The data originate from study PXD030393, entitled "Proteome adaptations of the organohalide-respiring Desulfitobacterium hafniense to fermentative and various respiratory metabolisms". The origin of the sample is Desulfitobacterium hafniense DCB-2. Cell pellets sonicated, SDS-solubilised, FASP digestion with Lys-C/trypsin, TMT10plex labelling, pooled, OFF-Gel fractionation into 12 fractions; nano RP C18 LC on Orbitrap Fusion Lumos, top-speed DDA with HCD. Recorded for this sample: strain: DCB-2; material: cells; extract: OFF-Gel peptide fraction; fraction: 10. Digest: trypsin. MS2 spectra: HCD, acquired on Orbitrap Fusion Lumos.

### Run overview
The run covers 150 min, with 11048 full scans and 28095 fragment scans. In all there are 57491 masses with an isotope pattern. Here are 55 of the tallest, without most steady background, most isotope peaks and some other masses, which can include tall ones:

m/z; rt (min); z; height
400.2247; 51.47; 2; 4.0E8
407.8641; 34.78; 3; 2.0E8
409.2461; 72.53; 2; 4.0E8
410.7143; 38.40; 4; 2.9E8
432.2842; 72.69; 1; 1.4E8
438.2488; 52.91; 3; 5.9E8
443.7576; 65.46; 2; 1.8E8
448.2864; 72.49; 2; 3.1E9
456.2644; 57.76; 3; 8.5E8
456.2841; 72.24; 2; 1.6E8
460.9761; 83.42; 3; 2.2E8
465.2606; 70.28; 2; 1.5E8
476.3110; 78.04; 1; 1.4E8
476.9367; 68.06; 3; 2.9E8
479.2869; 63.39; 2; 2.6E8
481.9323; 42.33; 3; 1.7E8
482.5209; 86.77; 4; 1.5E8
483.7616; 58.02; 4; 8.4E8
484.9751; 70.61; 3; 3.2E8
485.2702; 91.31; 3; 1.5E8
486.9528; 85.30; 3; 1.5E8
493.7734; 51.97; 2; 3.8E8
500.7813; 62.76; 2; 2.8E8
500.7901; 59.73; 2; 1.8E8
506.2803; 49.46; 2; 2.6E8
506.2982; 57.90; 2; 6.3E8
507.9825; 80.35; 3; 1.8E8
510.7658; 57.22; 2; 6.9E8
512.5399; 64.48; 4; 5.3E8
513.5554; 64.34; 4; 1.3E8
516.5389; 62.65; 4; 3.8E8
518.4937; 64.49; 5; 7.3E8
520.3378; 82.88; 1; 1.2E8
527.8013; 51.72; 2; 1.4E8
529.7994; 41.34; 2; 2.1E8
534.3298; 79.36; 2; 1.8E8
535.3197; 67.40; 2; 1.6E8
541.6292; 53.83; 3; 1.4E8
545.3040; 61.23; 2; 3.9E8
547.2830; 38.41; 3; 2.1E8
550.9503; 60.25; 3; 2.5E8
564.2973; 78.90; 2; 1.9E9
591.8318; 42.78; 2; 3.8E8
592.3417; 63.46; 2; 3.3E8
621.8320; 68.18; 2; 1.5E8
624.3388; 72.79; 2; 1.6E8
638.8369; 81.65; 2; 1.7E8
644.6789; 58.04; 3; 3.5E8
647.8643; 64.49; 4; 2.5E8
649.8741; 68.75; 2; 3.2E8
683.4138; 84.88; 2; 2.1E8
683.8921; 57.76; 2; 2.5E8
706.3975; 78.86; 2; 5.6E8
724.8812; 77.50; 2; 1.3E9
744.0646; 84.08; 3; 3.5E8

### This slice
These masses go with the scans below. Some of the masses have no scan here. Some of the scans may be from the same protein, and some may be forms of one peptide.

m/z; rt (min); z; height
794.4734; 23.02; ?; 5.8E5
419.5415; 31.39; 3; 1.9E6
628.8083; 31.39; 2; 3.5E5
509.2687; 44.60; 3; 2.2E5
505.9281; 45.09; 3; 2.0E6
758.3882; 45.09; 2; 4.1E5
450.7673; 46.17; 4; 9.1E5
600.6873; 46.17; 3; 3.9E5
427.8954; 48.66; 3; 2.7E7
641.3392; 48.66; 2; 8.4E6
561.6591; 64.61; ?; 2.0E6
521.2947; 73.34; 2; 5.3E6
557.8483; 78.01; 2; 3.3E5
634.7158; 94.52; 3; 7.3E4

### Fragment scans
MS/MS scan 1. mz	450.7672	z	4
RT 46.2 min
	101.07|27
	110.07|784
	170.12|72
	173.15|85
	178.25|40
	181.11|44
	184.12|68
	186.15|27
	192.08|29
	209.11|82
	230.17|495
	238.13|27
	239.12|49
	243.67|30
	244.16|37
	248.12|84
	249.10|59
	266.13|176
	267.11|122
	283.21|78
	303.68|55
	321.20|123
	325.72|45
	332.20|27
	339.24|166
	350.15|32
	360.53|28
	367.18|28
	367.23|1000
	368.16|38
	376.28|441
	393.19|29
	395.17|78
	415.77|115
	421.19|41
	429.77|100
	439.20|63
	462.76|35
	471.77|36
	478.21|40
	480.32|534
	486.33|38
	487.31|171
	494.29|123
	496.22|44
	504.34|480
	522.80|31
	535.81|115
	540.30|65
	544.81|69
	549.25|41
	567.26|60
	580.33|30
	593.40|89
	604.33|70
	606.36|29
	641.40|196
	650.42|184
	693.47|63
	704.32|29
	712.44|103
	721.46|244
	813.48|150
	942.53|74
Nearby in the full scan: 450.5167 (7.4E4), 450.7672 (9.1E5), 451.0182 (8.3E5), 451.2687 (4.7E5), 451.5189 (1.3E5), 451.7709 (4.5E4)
Fragment assignments:
m/z 376.28: y1
m/z 504.34: y2
m/z 641.40: y3
m/z 321.20: y3^2
m/z 712.44: y4
m/z 813.48: y5
m/z 942.53: y6
m/z 471.77: y6^2
m/z 540.30: y7^2
m/z 360.53: y7^3
m/z 604.33: y9^2
m/z 367.23: b1
m/z 184.12: b1^2
m/z 480.32: b2
m/z 593.40: b3
m/z 650.42: b4
m/z 325.72: b4^2
m/z 721.46: b5
m/z 429.77: b6^2
m/z 494.29: b7^2
m/z 544.81: b8^2
m/z 580.33: b9^2
m/z 486.33: y2-H2O
m/z 487.31: y2-NH3
m/z 244.16: y2-NH3^2
m/z 462.76: y6-H2O^2
m/z 535.81: b8-H2O^2
m/z 339.24: a1
m/z 693.47: a5
m/z 181.11: internal AH-CO
m/z 209.11: internal AH
m/z 238.13: internal HQ-CO
m/z 239.12: internal HE-CO
m/z 249.10: internal HE-H2O
m/z 266.13: internal HQ
m/z 267.11: internal HE
m/z 350.15: internal HET-H2O
m/z 368.16: internal HET
m/z 395.17: internal GAHE
m/z 439.20: internal AHET
m/z 101.07: Imm-Q
m/z 110.07: Imm-H
m/z 230.17: intact tag
Best hit: (+229.16)-HLIGAHETAHQK(+229.16) (prob. 0.99)
From: Uncharacterized protein (Dhaf_0015, B8FXX9)

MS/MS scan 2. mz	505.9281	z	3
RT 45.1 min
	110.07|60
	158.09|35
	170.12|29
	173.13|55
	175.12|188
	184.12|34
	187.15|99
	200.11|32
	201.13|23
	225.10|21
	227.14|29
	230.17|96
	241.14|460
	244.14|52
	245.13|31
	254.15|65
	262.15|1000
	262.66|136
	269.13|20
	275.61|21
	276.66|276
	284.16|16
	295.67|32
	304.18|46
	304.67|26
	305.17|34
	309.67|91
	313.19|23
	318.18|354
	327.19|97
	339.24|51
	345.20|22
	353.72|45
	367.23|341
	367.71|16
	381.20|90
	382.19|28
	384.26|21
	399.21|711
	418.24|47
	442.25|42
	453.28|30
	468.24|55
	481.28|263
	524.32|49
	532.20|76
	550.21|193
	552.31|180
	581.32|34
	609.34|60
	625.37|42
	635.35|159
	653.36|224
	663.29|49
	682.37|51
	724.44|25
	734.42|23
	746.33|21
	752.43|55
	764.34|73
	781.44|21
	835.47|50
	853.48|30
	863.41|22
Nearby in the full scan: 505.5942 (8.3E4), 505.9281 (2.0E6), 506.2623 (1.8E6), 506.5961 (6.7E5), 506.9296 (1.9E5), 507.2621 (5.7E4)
Fragment assignments:
m/z 175.12: y1
m/z 262.15: y2
m/z 399.21: y3
m/z 200.11: y3^2
m/z 550.21: y4
m/z 275.61: y4^2
m/z 663.29: y5
m/z 764.34: y6
m/z 863.41: y7
m/z 367.23: b1
m/z 184.12: b1^2
m/z 481.28: b2
m/z 241.14: b2^2
m/z 552.31: b3
m/z 276.66: b3^2
m/z 653.36: b4
m/z 327.19: b4^2
m/z 752.43: b5
m/z 853.48: b6
m/z 158.09: y1-NH3
m/z 244.14: y2-H2O
m/z 245.13: y2-NH3
m/z 381.20: y3-H2O
m/z 382.19: y3-NH3
m/z 532.20: y4-H2O
m/z 746.33: y6-H2O
m/z 635.35: b4-H2O
m/z 318.18: b4-H2O^2
m/z 734.42: b5-H2O
m/z 367.71: b5-H2O^2
m/z 835.47: b6-H2O
m/z 418.24: b6-H2O^2
m/z 339.24: a1
m/z 453.28: a2
m/z 524.32: a3
m/z 625.37: a4
m/z 724.44: a5
m/z 173.13: internal TV-CO
m/z 201.13: internal TV
m/z 225.10: internal HS
m/z 110.07: Imm-H
m/z 230.17: intact tag
Best hit: (+229.16)-HNATVTIC(+47.98)HSR (prob. 0.90)
From: Bifunctional protein FolD 2 (folD2, Q24UZ7)

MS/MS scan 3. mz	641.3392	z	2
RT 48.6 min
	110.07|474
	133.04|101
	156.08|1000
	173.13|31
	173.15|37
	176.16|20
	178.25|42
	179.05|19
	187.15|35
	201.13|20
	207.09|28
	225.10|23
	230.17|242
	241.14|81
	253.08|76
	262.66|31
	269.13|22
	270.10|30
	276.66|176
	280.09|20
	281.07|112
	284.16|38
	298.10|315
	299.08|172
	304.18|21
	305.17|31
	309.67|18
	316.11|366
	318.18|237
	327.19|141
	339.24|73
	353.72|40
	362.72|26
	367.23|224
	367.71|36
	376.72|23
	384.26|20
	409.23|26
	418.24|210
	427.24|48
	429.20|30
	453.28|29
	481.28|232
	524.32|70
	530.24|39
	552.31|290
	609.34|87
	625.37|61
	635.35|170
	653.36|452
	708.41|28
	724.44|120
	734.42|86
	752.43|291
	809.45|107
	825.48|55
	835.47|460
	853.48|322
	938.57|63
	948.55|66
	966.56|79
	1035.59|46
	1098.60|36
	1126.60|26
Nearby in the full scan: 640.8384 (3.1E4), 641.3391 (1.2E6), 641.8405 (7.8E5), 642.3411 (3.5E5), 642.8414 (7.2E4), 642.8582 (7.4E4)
Relative to scan 2, this peptide measures about 234.10 Da lighter. Shared peaks include scan 2's b1, b2, b3, b4, b4^2, b5 and b6. Moved by the same mass: that scan's y4 to 316.11 (y2 here), y5 to 429.20 (y3 here), y6 to 530.24 (y4 here).
Fragment assignments:
m/z 156.08: y1
m/z 316.11: y2
m/z 429.20: y3
m/z 530.24: y4
m/z 367.23: b1
m/z 481.28: b2
m/z 552.31: b3
m/z 653.36: b4
m/z 327.19: b4^2
m/z 752.43: b5
m/z 376.72: b5^2
m/z 853.48: b6
m/z 427.24: b6^2
m/z 966.56: b7
m/z 1126.60: b8
m/z 298.10: y2-H2O
m/z 635.35: b4-H2O
m/z 318.18: b4-H2O^2
m/z 734.42: b5-H2O
m/z 367.71: b5-H2O^2
m/z 835.47: b6-H2O
m/z 418.24: b6-H2O^2
m/z 948.55: b7-H2O
m/z 339.24: a1
m/z 453.28: a2
m/z 524.32: a3
m/z 625.37: a4
m/z 724.44: a5
m/z 825.48: a6
m/z 938.57: a7
m/z 1098.60: a8
m/z 173.13: internal TV-CO
m/z 201.13: internal TV
m/z 110.07: Imm-H
m/z 133.04: Imm-C(cam)
m/z 230.17: intact tag
Best hit: (+229.16)-HNATVTIC(+57.02)H (prob. 0.99)
From: Bifunctional protein FolD 2 (folD2, Q24UZ7)

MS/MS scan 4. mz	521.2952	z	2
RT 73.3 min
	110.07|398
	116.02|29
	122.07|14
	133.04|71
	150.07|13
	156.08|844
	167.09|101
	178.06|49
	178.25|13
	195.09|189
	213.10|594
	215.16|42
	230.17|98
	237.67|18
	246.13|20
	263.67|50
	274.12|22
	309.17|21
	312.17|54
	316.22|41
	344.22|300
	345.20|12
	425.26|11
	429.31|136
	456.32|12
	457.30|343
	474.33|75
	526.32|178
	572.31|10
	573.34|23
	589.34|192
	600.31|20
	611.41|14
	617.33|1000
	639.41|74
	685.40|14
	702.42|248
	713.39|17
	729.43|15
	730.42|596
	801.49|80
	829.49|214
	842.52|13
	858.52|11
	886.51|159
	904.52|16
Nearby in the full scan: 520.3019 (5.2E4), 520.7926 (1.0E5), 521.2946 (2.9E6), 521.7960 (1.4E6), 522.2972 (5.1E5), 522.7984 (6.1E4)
Fragment assignments:
m/z 156.08: y1
m/z 213.10: y2
m/z 312.17: y3
m/z 425.26: y4
m/z 344.22: b1
m/z 457.30: b2
m/z 617.33: b3
m/z 730.42: b4
m/z 829.49: b5
m/z 886.51: b6
m/z 195.09: y2-H2O
m/z 600.31: b3-NH3
m/z 713.39: b4-NH3
m/z 316.22: a1
m/z 429.31: a2
m/z 589.34: a3
m/z 702.42: a4
m/z 801.49: a5
m/z 858.52: a6
m/z 246.13: internal IC(+57.02)-CO
m/z 274.12: internal IC(+57.02)
m/z 110.07: Imm-H
m/z 133.04: Imm-C(cam)
m/z 230.17: intact tag
Best hit: (+229.16)-NIC(+57.02)LVGH (prob. 0.99)
From: Elongation factor G (Dhaf_2972, B8FYS2)

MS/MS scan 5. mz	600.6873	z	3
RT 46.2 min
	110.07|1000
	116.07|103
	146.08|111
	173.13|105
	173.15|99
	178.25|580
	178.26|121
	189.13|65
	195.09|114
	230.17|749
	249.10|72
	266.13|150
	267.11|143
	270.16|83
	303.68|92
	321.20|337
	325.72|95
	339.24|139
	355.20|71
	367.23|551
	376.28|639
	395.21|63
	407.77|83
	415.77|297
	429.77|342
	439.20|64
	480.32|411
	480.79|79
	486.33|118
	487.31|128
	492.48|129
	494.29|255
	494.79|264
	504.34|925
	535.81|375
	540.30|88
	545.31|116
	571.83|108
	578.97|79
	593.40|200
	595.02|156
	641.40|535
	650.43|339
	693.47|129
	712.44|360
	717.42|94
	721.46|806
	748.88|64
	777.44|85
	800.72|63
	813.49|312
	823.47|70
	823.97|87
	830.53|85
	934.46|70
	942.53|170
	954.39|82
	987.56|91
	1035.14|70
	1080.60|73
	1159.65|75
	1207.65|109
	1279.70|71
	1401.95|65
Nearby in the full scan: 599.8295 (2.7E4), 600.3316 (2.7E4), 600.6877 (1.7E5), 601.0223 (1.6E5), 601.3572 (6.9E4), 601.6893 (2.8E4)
The same neutral mass as scan 1, in a different charge state and at about the same time. The peaks in common include scan 1's y1, y2, y3, y3^2, y4, y5, y6 and y7^2.
Fragment assignments:
m/z 376.28: y1
m/z 504.34: y2
m/z 641.40: y3
m/z 321.20: y3^2
m/z 712.44: y4
m/z 813.49: y5
m/z 942.53: y6
m/z 540.30: y7^2
m/z 1207.65: y9
m/z 717.42: y11^2
m/z 367.23: b1
m/z 480.32: b2
m/z 593.40: b3
m/z 650.43: b4
m/z 325.72: b4^2
m/z 721.46: b5
m/z 429.77: b6^2
m/z 987.56: b7
m/z 494.29: b7^2
m/z 1159.65: b9
m/z 486.33: y2-H2O
m/z 487.31: y2-NH3
m/z 535.81: b8-H2O^2
m/z 339.24: a1
m/z 693.47: a5
m/z 595.02: prec-NH3^3
m/z 249.10: internal HE-H2O
m/z 266.13: internal HQ
m/z 267.11: internal HE
m/z 439.20: internal AHET
m/z 110.07: Imm-H
m/z 230.17: intact tag
m/z 494.79: b7^2 M+1
Best hit: (+229.16)-HLIGAHETAHQK(+229.16) (prob. 0.99)
From: Uncharacterized protein (Dhaf_0015, B8FXX9)

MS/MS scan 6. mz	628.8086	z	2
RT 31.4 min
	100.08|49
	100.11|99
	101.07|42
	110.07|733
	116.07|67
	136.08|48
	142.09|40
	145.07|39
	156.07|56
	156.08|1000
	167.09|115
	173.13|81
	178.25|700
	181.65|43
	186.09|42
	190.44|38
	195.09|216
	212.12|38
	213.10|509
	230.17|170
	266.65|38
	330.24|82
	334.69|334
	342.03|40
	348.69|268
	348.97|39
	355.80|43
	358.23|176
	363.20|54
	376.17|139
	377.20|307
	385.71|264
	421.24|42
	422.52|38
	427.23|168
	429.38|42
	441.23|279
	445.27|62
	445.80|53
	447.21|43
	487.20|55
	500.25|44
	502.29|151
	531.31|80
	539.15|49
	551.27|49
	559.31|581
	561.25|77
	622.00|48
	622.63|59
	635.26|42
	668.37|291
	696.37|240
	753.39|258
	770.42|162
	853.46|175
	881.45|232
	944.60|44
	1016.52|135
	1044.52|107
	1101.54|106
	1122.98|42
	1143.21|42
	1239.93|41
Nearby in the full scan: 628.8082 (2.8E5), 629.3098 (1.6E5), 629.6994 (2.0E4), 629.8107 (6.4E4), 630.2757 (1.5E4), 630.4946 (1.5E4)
Fragment assignments:
m/z 156.08: y1
m/z 213.10: y2
m/z 376.17: y3
m/z 561.25: y5
m/z 358.23: b1
m/z 445.27: b2
m/z 502.29: b3
m/z 559.31: b4
m/z 696.37: b5
m/z 348.69: b5^2
m/z 753.39: b6
m/z 377.20: b6^2
m/z 881.45: b7
m/z 441.23: b7^2
m/z 1044.52: b8
m/z 1101.54: b9
m/z 551.27: b9^2
m/z 195.09: y2-H2O
m/z 487.20: y4-NH3
m/z 330.24: a1
m/z 531.31: a4
m/z 668.37: a5
m/z 853.46: a7
m/z 1016.52: a8
m/z 186.09: internal GQ
m/z 101.07: Imm-Q
m/z 110.07: Imm-H
m/z 136.08: Imm-Y
m/z 230.17: intact tag
Best hit: (+229.16)-QSGGHGQYGH (prob. 0.99)
From: Elongation factor G (Dhaf_2972, B8FYS2)

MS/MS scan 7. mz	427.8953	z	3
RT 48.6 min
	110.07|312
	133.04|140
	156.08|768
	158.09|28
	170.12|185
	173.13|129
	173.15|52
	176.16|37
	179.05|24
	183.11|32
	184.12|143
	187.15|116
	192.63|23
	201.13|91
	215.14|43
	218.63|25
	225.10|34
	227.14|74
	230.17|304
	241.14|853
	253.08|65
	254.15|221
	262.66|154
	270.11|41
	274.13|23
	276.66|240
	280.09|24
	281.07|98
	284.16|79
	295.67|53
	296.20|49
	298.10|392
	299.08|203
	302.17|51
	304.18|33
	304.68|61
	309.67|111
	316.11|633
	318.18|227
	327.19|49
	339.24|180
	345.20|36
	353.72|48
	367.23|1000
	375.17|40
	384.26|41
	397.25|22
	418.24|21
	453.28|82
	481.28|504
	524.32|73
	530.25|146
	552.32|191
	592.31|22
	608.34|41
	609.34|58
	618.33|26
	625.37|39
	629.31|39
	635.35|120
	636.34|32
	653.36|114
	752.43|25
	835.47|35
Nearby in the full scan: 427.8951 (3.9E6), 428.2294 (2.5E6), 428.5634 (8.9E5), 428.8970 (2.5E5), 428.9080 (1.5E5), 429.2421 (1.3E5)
The same neutral mass as scan 3, at another charge and at about the same time. The peaks in common include scan 3's b2, b3, b4, b4^2, b5, y1, y2 and y4.
Fragment assignments:
m/z 156.08: y1
m/z 316.11: y2
m/z 530.25: y4
m/z 629.31: y5
m/z 367.23: b1
m/z 184.12: b1^2
m/z 481.28: b2
m/z 241.14: b2^2
m/z 552.32: b3
m/z 276.66: b3^2
m/z 653.36: b4
m/z 327.19: b4^2
m/z 752.43: b5
m/z 298.10: y2-H2O
m/z 635.35: b4-H2O
m/z 636.34: b4-NH3
m/z 318.18: b4-H2O^2
m/z 835.47: b6-H2O
m/z 418.24: b6-H2O^2
m/z 339.24: a1
m/z 453.28: a2
m/z 524.32: a3
m/z 625.37: a4
m/z 173.13: internal TV-CO
m/z 183.11: internal TV-H2O
m/z 187.15: internal TI-CO
m/z 201.13: internal TV
m/z 215.14: internal TI
m/z 274.13: internal IC(+57.02)
m/z 284.16: internal TVT-H2O
m/z 302.17: internal TVT
m/z 375.17: internal TIC(+57.02)
m/z 110.07: Imm-H
m/z 133.04: Imm-C(cam)
m/z 230.17: intact tag
Best hit: (+229.16)-HNATVTIC(+57.02)H (prob. 0.99)
From: Bifunctional protein FolD 2 (folD2, Q24UZ7)

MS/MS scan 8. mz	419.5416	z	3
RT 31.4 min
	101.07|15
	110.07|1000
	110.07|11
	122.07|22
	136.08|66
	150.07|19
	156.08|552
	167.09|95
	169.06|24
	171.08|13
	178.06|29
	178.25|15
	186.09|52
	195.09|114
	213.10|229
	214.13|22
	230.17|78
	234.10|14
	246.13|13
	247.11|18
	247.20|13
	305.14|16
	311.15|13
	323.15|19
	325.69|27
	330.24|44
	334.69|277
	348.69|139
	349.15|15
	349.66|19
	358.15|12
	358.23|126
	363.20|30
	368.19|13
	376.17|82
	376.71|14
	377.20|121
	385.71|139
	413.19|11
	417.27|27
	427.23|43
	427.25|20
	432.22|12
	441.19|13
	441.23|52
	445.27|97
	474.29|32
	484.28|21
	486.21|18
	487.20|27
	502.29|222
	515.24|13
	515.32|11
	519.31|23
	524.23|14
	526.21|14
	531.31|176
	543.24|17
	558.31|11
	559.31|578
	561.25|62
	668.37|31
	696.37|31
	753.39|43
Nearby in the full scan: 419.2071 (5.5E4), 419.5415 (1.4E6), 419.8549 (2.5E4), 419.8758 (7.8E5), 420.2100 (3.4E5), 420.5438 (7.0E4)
The same neutral mass as scan 6, in a different charge state and at about the same time. The peaks in common include that scan's b5^2, b6, b6^2, b7^2, y1, y2, y3 and y5.
Fragment assignments:
m/z 156.08: y1
m/z 213.10: y2
m/z 376.17: y3
m/z 561.25: y5
m/z 349.66: y6^2
m/z 358.23: b1
m/z 445.27: b2
m/z 502.29: b3
m/z 559.31: b4
m/z 696.37: b5
m/z 348.69: b5^2
m/z 753.39: b6
m/z 377.20: b6^2
m/z 441.23: b7^2
m/z 195.09: y2-H2O
m/z 358.15: y3-H2O
m/z 486.21: y4-H2O
m/z 487.20: y4-NH3
m/z 441.19: y9-H2O^2
m/z 427.25: b2-H2O
m/z 484.28: b3-H2O
m/z 368.19: b6-H2O^2
m/z 432.22: b7-H2O^2
m/z 330.24: a1
m/z 417.27: a2
m/z 474.29: a3
m/z 531.31: a4
m/z 668.37: a5
m/z 186.09: internal GQ
m/z 323.15: internal HGQ
m/z 349.15: internal GQY
m/z 101.07: Imm-Q
m/z 110.07: Imm-H
m/z 136.08: Imm-Y
m/z 230.17: intact tag
Best hit: (+229.16)-QSGGHGQYGH (prob. 0.99)
From: Elongation factor G (Dhaf_2972, B8FYS2)

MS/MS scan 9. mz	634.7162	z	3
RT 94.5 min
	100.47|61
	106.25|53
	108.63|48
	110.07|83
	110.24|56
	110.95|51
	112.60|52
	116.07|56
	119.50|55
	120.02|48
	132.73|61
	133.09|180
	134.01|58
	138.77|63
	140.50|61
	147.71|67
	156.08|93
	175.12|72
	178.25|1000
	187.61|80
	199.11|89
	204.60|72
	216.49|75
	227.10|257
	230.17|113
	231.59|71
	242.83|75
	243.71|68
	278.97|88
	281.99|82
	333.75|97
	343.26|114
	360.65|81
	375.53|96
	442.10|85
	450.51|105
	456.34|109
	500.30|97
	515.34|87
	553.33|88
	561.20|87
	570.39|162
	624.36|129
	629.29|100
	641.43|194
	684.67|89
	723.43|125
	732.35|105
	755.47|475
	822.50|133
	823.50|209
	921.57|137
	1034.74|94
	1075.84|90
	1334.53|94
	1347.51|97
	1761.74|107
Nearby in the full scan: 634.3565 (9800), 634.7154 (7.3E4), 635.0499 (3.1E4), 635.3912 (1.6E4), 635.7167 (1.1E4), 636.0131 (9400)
Fragment assignments:
m/z 175.12: y1
m/z 553.33: y4
m/z 624.36: y5
m/z 723.43: y6
m/z 822.50: y7
m/z 921.57: y8
m/z 343.26: b1
m/z 456.34: b2
m/z 570.39: b3
m/z 641.43: b4
m/z 755.47: b5
m/z 110.07: Imm-H
m/z 230.17: intact tag
Best hit: (+229.16)-ILNANPEVVVALQHR (prob. 0.99)
From: DUF3893 domain-containing protein (Dhaf_0647, B8FVS6)

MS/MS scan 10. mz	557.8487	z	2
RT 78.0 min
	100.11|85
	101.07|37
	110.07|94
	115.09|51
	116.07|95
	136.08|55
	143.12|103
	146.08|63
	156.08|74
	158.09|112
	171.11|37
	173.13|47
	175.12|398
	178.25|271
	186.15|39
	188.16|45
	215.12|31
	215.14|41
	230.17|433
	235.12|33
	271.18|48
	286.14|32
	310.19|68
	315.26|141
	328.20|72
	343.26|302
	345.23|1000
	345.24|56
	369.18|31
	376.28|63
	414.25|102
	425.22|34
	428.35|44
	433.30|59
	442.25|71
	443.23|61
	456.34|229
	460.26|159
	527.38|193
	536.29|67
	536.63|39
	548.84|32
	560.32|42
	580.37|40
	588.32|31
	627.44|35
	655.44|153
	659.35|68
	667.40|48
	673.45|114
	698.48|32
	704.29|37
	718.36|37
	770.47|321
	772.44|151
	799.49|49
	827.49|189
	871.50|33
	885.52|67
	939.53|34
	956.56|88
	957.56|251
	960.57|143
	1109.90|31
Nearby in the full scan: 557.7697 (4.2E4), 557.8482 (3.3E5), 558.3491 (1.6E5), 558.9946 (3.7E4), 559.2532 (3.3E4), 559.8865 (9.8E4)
Fragment assignments:
m/z 175.12: y1
m/z 345.23: y3
m/z 460.26: y4
m/z 588.32: y5
m/z 659.35: y6
m/z 772.44: y7
m/z 343.26: b1
m/z 456.34: b2
m/z 527.38: b3
m/z 655.44: b4
m/z 770.47: b5
m/z 827.49: b6
m/z 158.09: y1-NH3
m/z 271.18: y2-NH3
m/z 328.20: y3-NH3
m/z 442.25: y4-H2O
m/z 443.23: y4-NH3
m/z 315.26: a1
m/z 428.35: a2
m/z 627.44: a4
m/z 799.49: a6
m/z 548.84: prec-H2O^2
m/z 143.12: internal GI-CO
m/z 171.11: internal GI
m/z 286.14: internal N(+0.98)GI
m/z 101.07: Imm-Q
m/z 230.17: intact tag
Best hit: (+229.16)-LLAQN(+0.98)GIR (prob. 0.99)
From: Methyltransferase FkbM family (Dhaf_4174, B8FTU0)

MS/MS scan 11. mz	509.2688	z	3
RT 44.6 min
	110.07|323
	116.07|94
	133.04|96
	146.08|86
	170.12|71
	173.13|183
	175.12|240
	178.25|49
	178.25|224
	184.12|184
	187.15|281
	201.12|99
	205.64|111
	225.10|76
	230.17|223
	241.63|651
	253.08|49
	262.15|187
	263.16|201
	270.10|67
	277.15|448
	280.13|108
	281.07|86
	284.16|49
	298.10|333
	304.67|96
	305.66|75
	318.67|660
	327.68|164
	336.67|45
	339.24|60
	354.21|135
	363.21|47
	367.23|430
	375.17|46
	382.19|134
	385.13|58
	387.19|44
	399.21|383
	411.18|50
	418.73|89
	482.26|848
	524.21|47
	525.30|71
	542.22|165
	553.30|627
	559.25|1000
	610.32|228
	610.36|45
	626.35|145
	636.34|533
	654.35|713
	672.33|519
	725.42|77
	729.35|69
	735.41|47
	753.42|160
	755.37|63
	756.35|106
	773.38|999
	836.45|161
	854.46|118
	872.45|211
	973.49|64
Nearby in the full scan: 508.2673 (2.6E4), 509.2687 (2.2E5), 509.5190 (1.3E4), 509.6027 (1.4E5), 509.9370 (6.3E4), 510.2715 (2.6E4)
Relative to scan 2, the neutral mass is about 10.02 Da heavier. The peaks in common include scan 2's b1, b1^2, y1, y2 and y3.
Fragment assignments:
m/z 175.12: y1
m/z 262.15: y2
m/z 399.21: y3
m/z 559.25: y4
m/z 280.13: y4^2
m/z 672.33: y5
m/z 336.67: y5^2
m/z 773.38: y6
m/z 387.19: y6^2
m/z 872.45: y7
m/z 973.49: y8
m/z 367.23: b1
m/z 184.12: b1^2
m/z 482.26: b2
m/z 241.63: b2^2
m/z 553.30: b3
m/z 277.15: b3^2
m/z 654.35: b4
m/z 327.68: b4^2
m/z 753.42: b5
m/z 854.46: b6
m/z 382.19: y3-NH3
m/z 542.22: y4-NH3
m/z 755.37: y6-H2O
m/z 756.35: y6-NH3
m/z 636.34: b4-H2O
m/z 318.67: b4-H2O^2
m/z 735.41: b5-H2O
m/z 836.45: b6-H2O
m/z 418.73: b6-H2O^2
m/z 339.24: a1
m/z 525.30: a3
m/z 626.35: a4
m/z 725.42: a5
m/z 173.13: internal TV-CO
m/z 201.12: internal TV
m/z 225.10: internal HS
m/z 270.10: internal C(+57.02)H-CO
m/z 298.10: internal C(+57.02)H
m/z 375.17: internal TIC(+57.02)
m/z 385.13: internal C(+57.02)HS
m/z 411.18: internal IC(+57.02)H
m/z 110.07: Imm-H
m/z 133.04: Imm-C(cam)
m/z 230.17: intact tag
Best hit: (+229.16)-HN(+0.98)ATVTIC(+57.02)HSR (prob. 0.99)
From: Bifunctional protein FolD 2 (folD2, Q24UZ7)

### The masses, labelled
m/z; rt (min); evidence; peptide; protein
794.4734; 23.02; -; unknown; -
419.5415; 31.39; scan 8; (+229.16)-QSGGHGQYGH; Elongation factor G (B8FYS2)
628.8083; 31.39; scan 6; (+229.16)-QSGGHGQYGH; Elongation factor G (B8FYS2)
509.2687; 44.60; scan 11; (+229.16)-HN(+0.98)ATVTIC(+57.02)HSR; folD2
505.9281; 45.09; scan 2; (+229.16)-HNATVTIC(+47.98)HSR; folD2
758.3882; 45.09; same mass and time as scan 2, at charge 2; (+229.16)-HNATVTIC(+47.98)HSR; folD2
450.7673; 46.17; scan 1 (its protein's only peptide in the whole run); (+229.16)-HLIGAHETAHQK(+229.16); Uncharacterized protein (B8FXX9) (rests on one peptide)
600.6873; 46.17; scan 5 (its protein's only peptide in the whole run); (+229.16)-HLIGAHETAHQK(+229.16); Uncharacterized protein (B8FXX9) (rests on one peptide)
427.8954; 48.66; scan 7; (+229.16)-HNATVTIC(+57.02)H; folD2
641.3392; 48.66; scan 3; (+229.16)-HNATVTIC(+57.02)H; folD2
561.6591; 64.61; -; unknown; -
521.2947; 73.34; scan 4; (+229.16)-NIC(+57.02)LVGH; Elongation factor G (B8FYS2)
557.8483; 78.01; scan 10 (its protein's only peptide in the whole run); (+229.16)-LLAQN(+0.98)GIR; Methyltransferase FkbM family (B8FTU0) (rests on one peptide)
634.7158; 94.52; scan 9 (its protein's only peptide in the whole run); (+229.16)-ILNANPEVVVALQHR; DUF3893 domain-containing protein (B8FVS6) (rests on one peptide)

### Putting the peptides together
- Scans 2, 3, 7 and 11: 2 peptides of Bifunctional protein FolD 2 (folD2, Q24UZ7). These scans cover residues 180-190 of its 284 residues.
- Scans 4, 6 and 8: 2 peptides of Elongation factor G (Dhaf_2972, B8FYS2). These scans cover residues 11-17 and 477-486 of its 673 residues.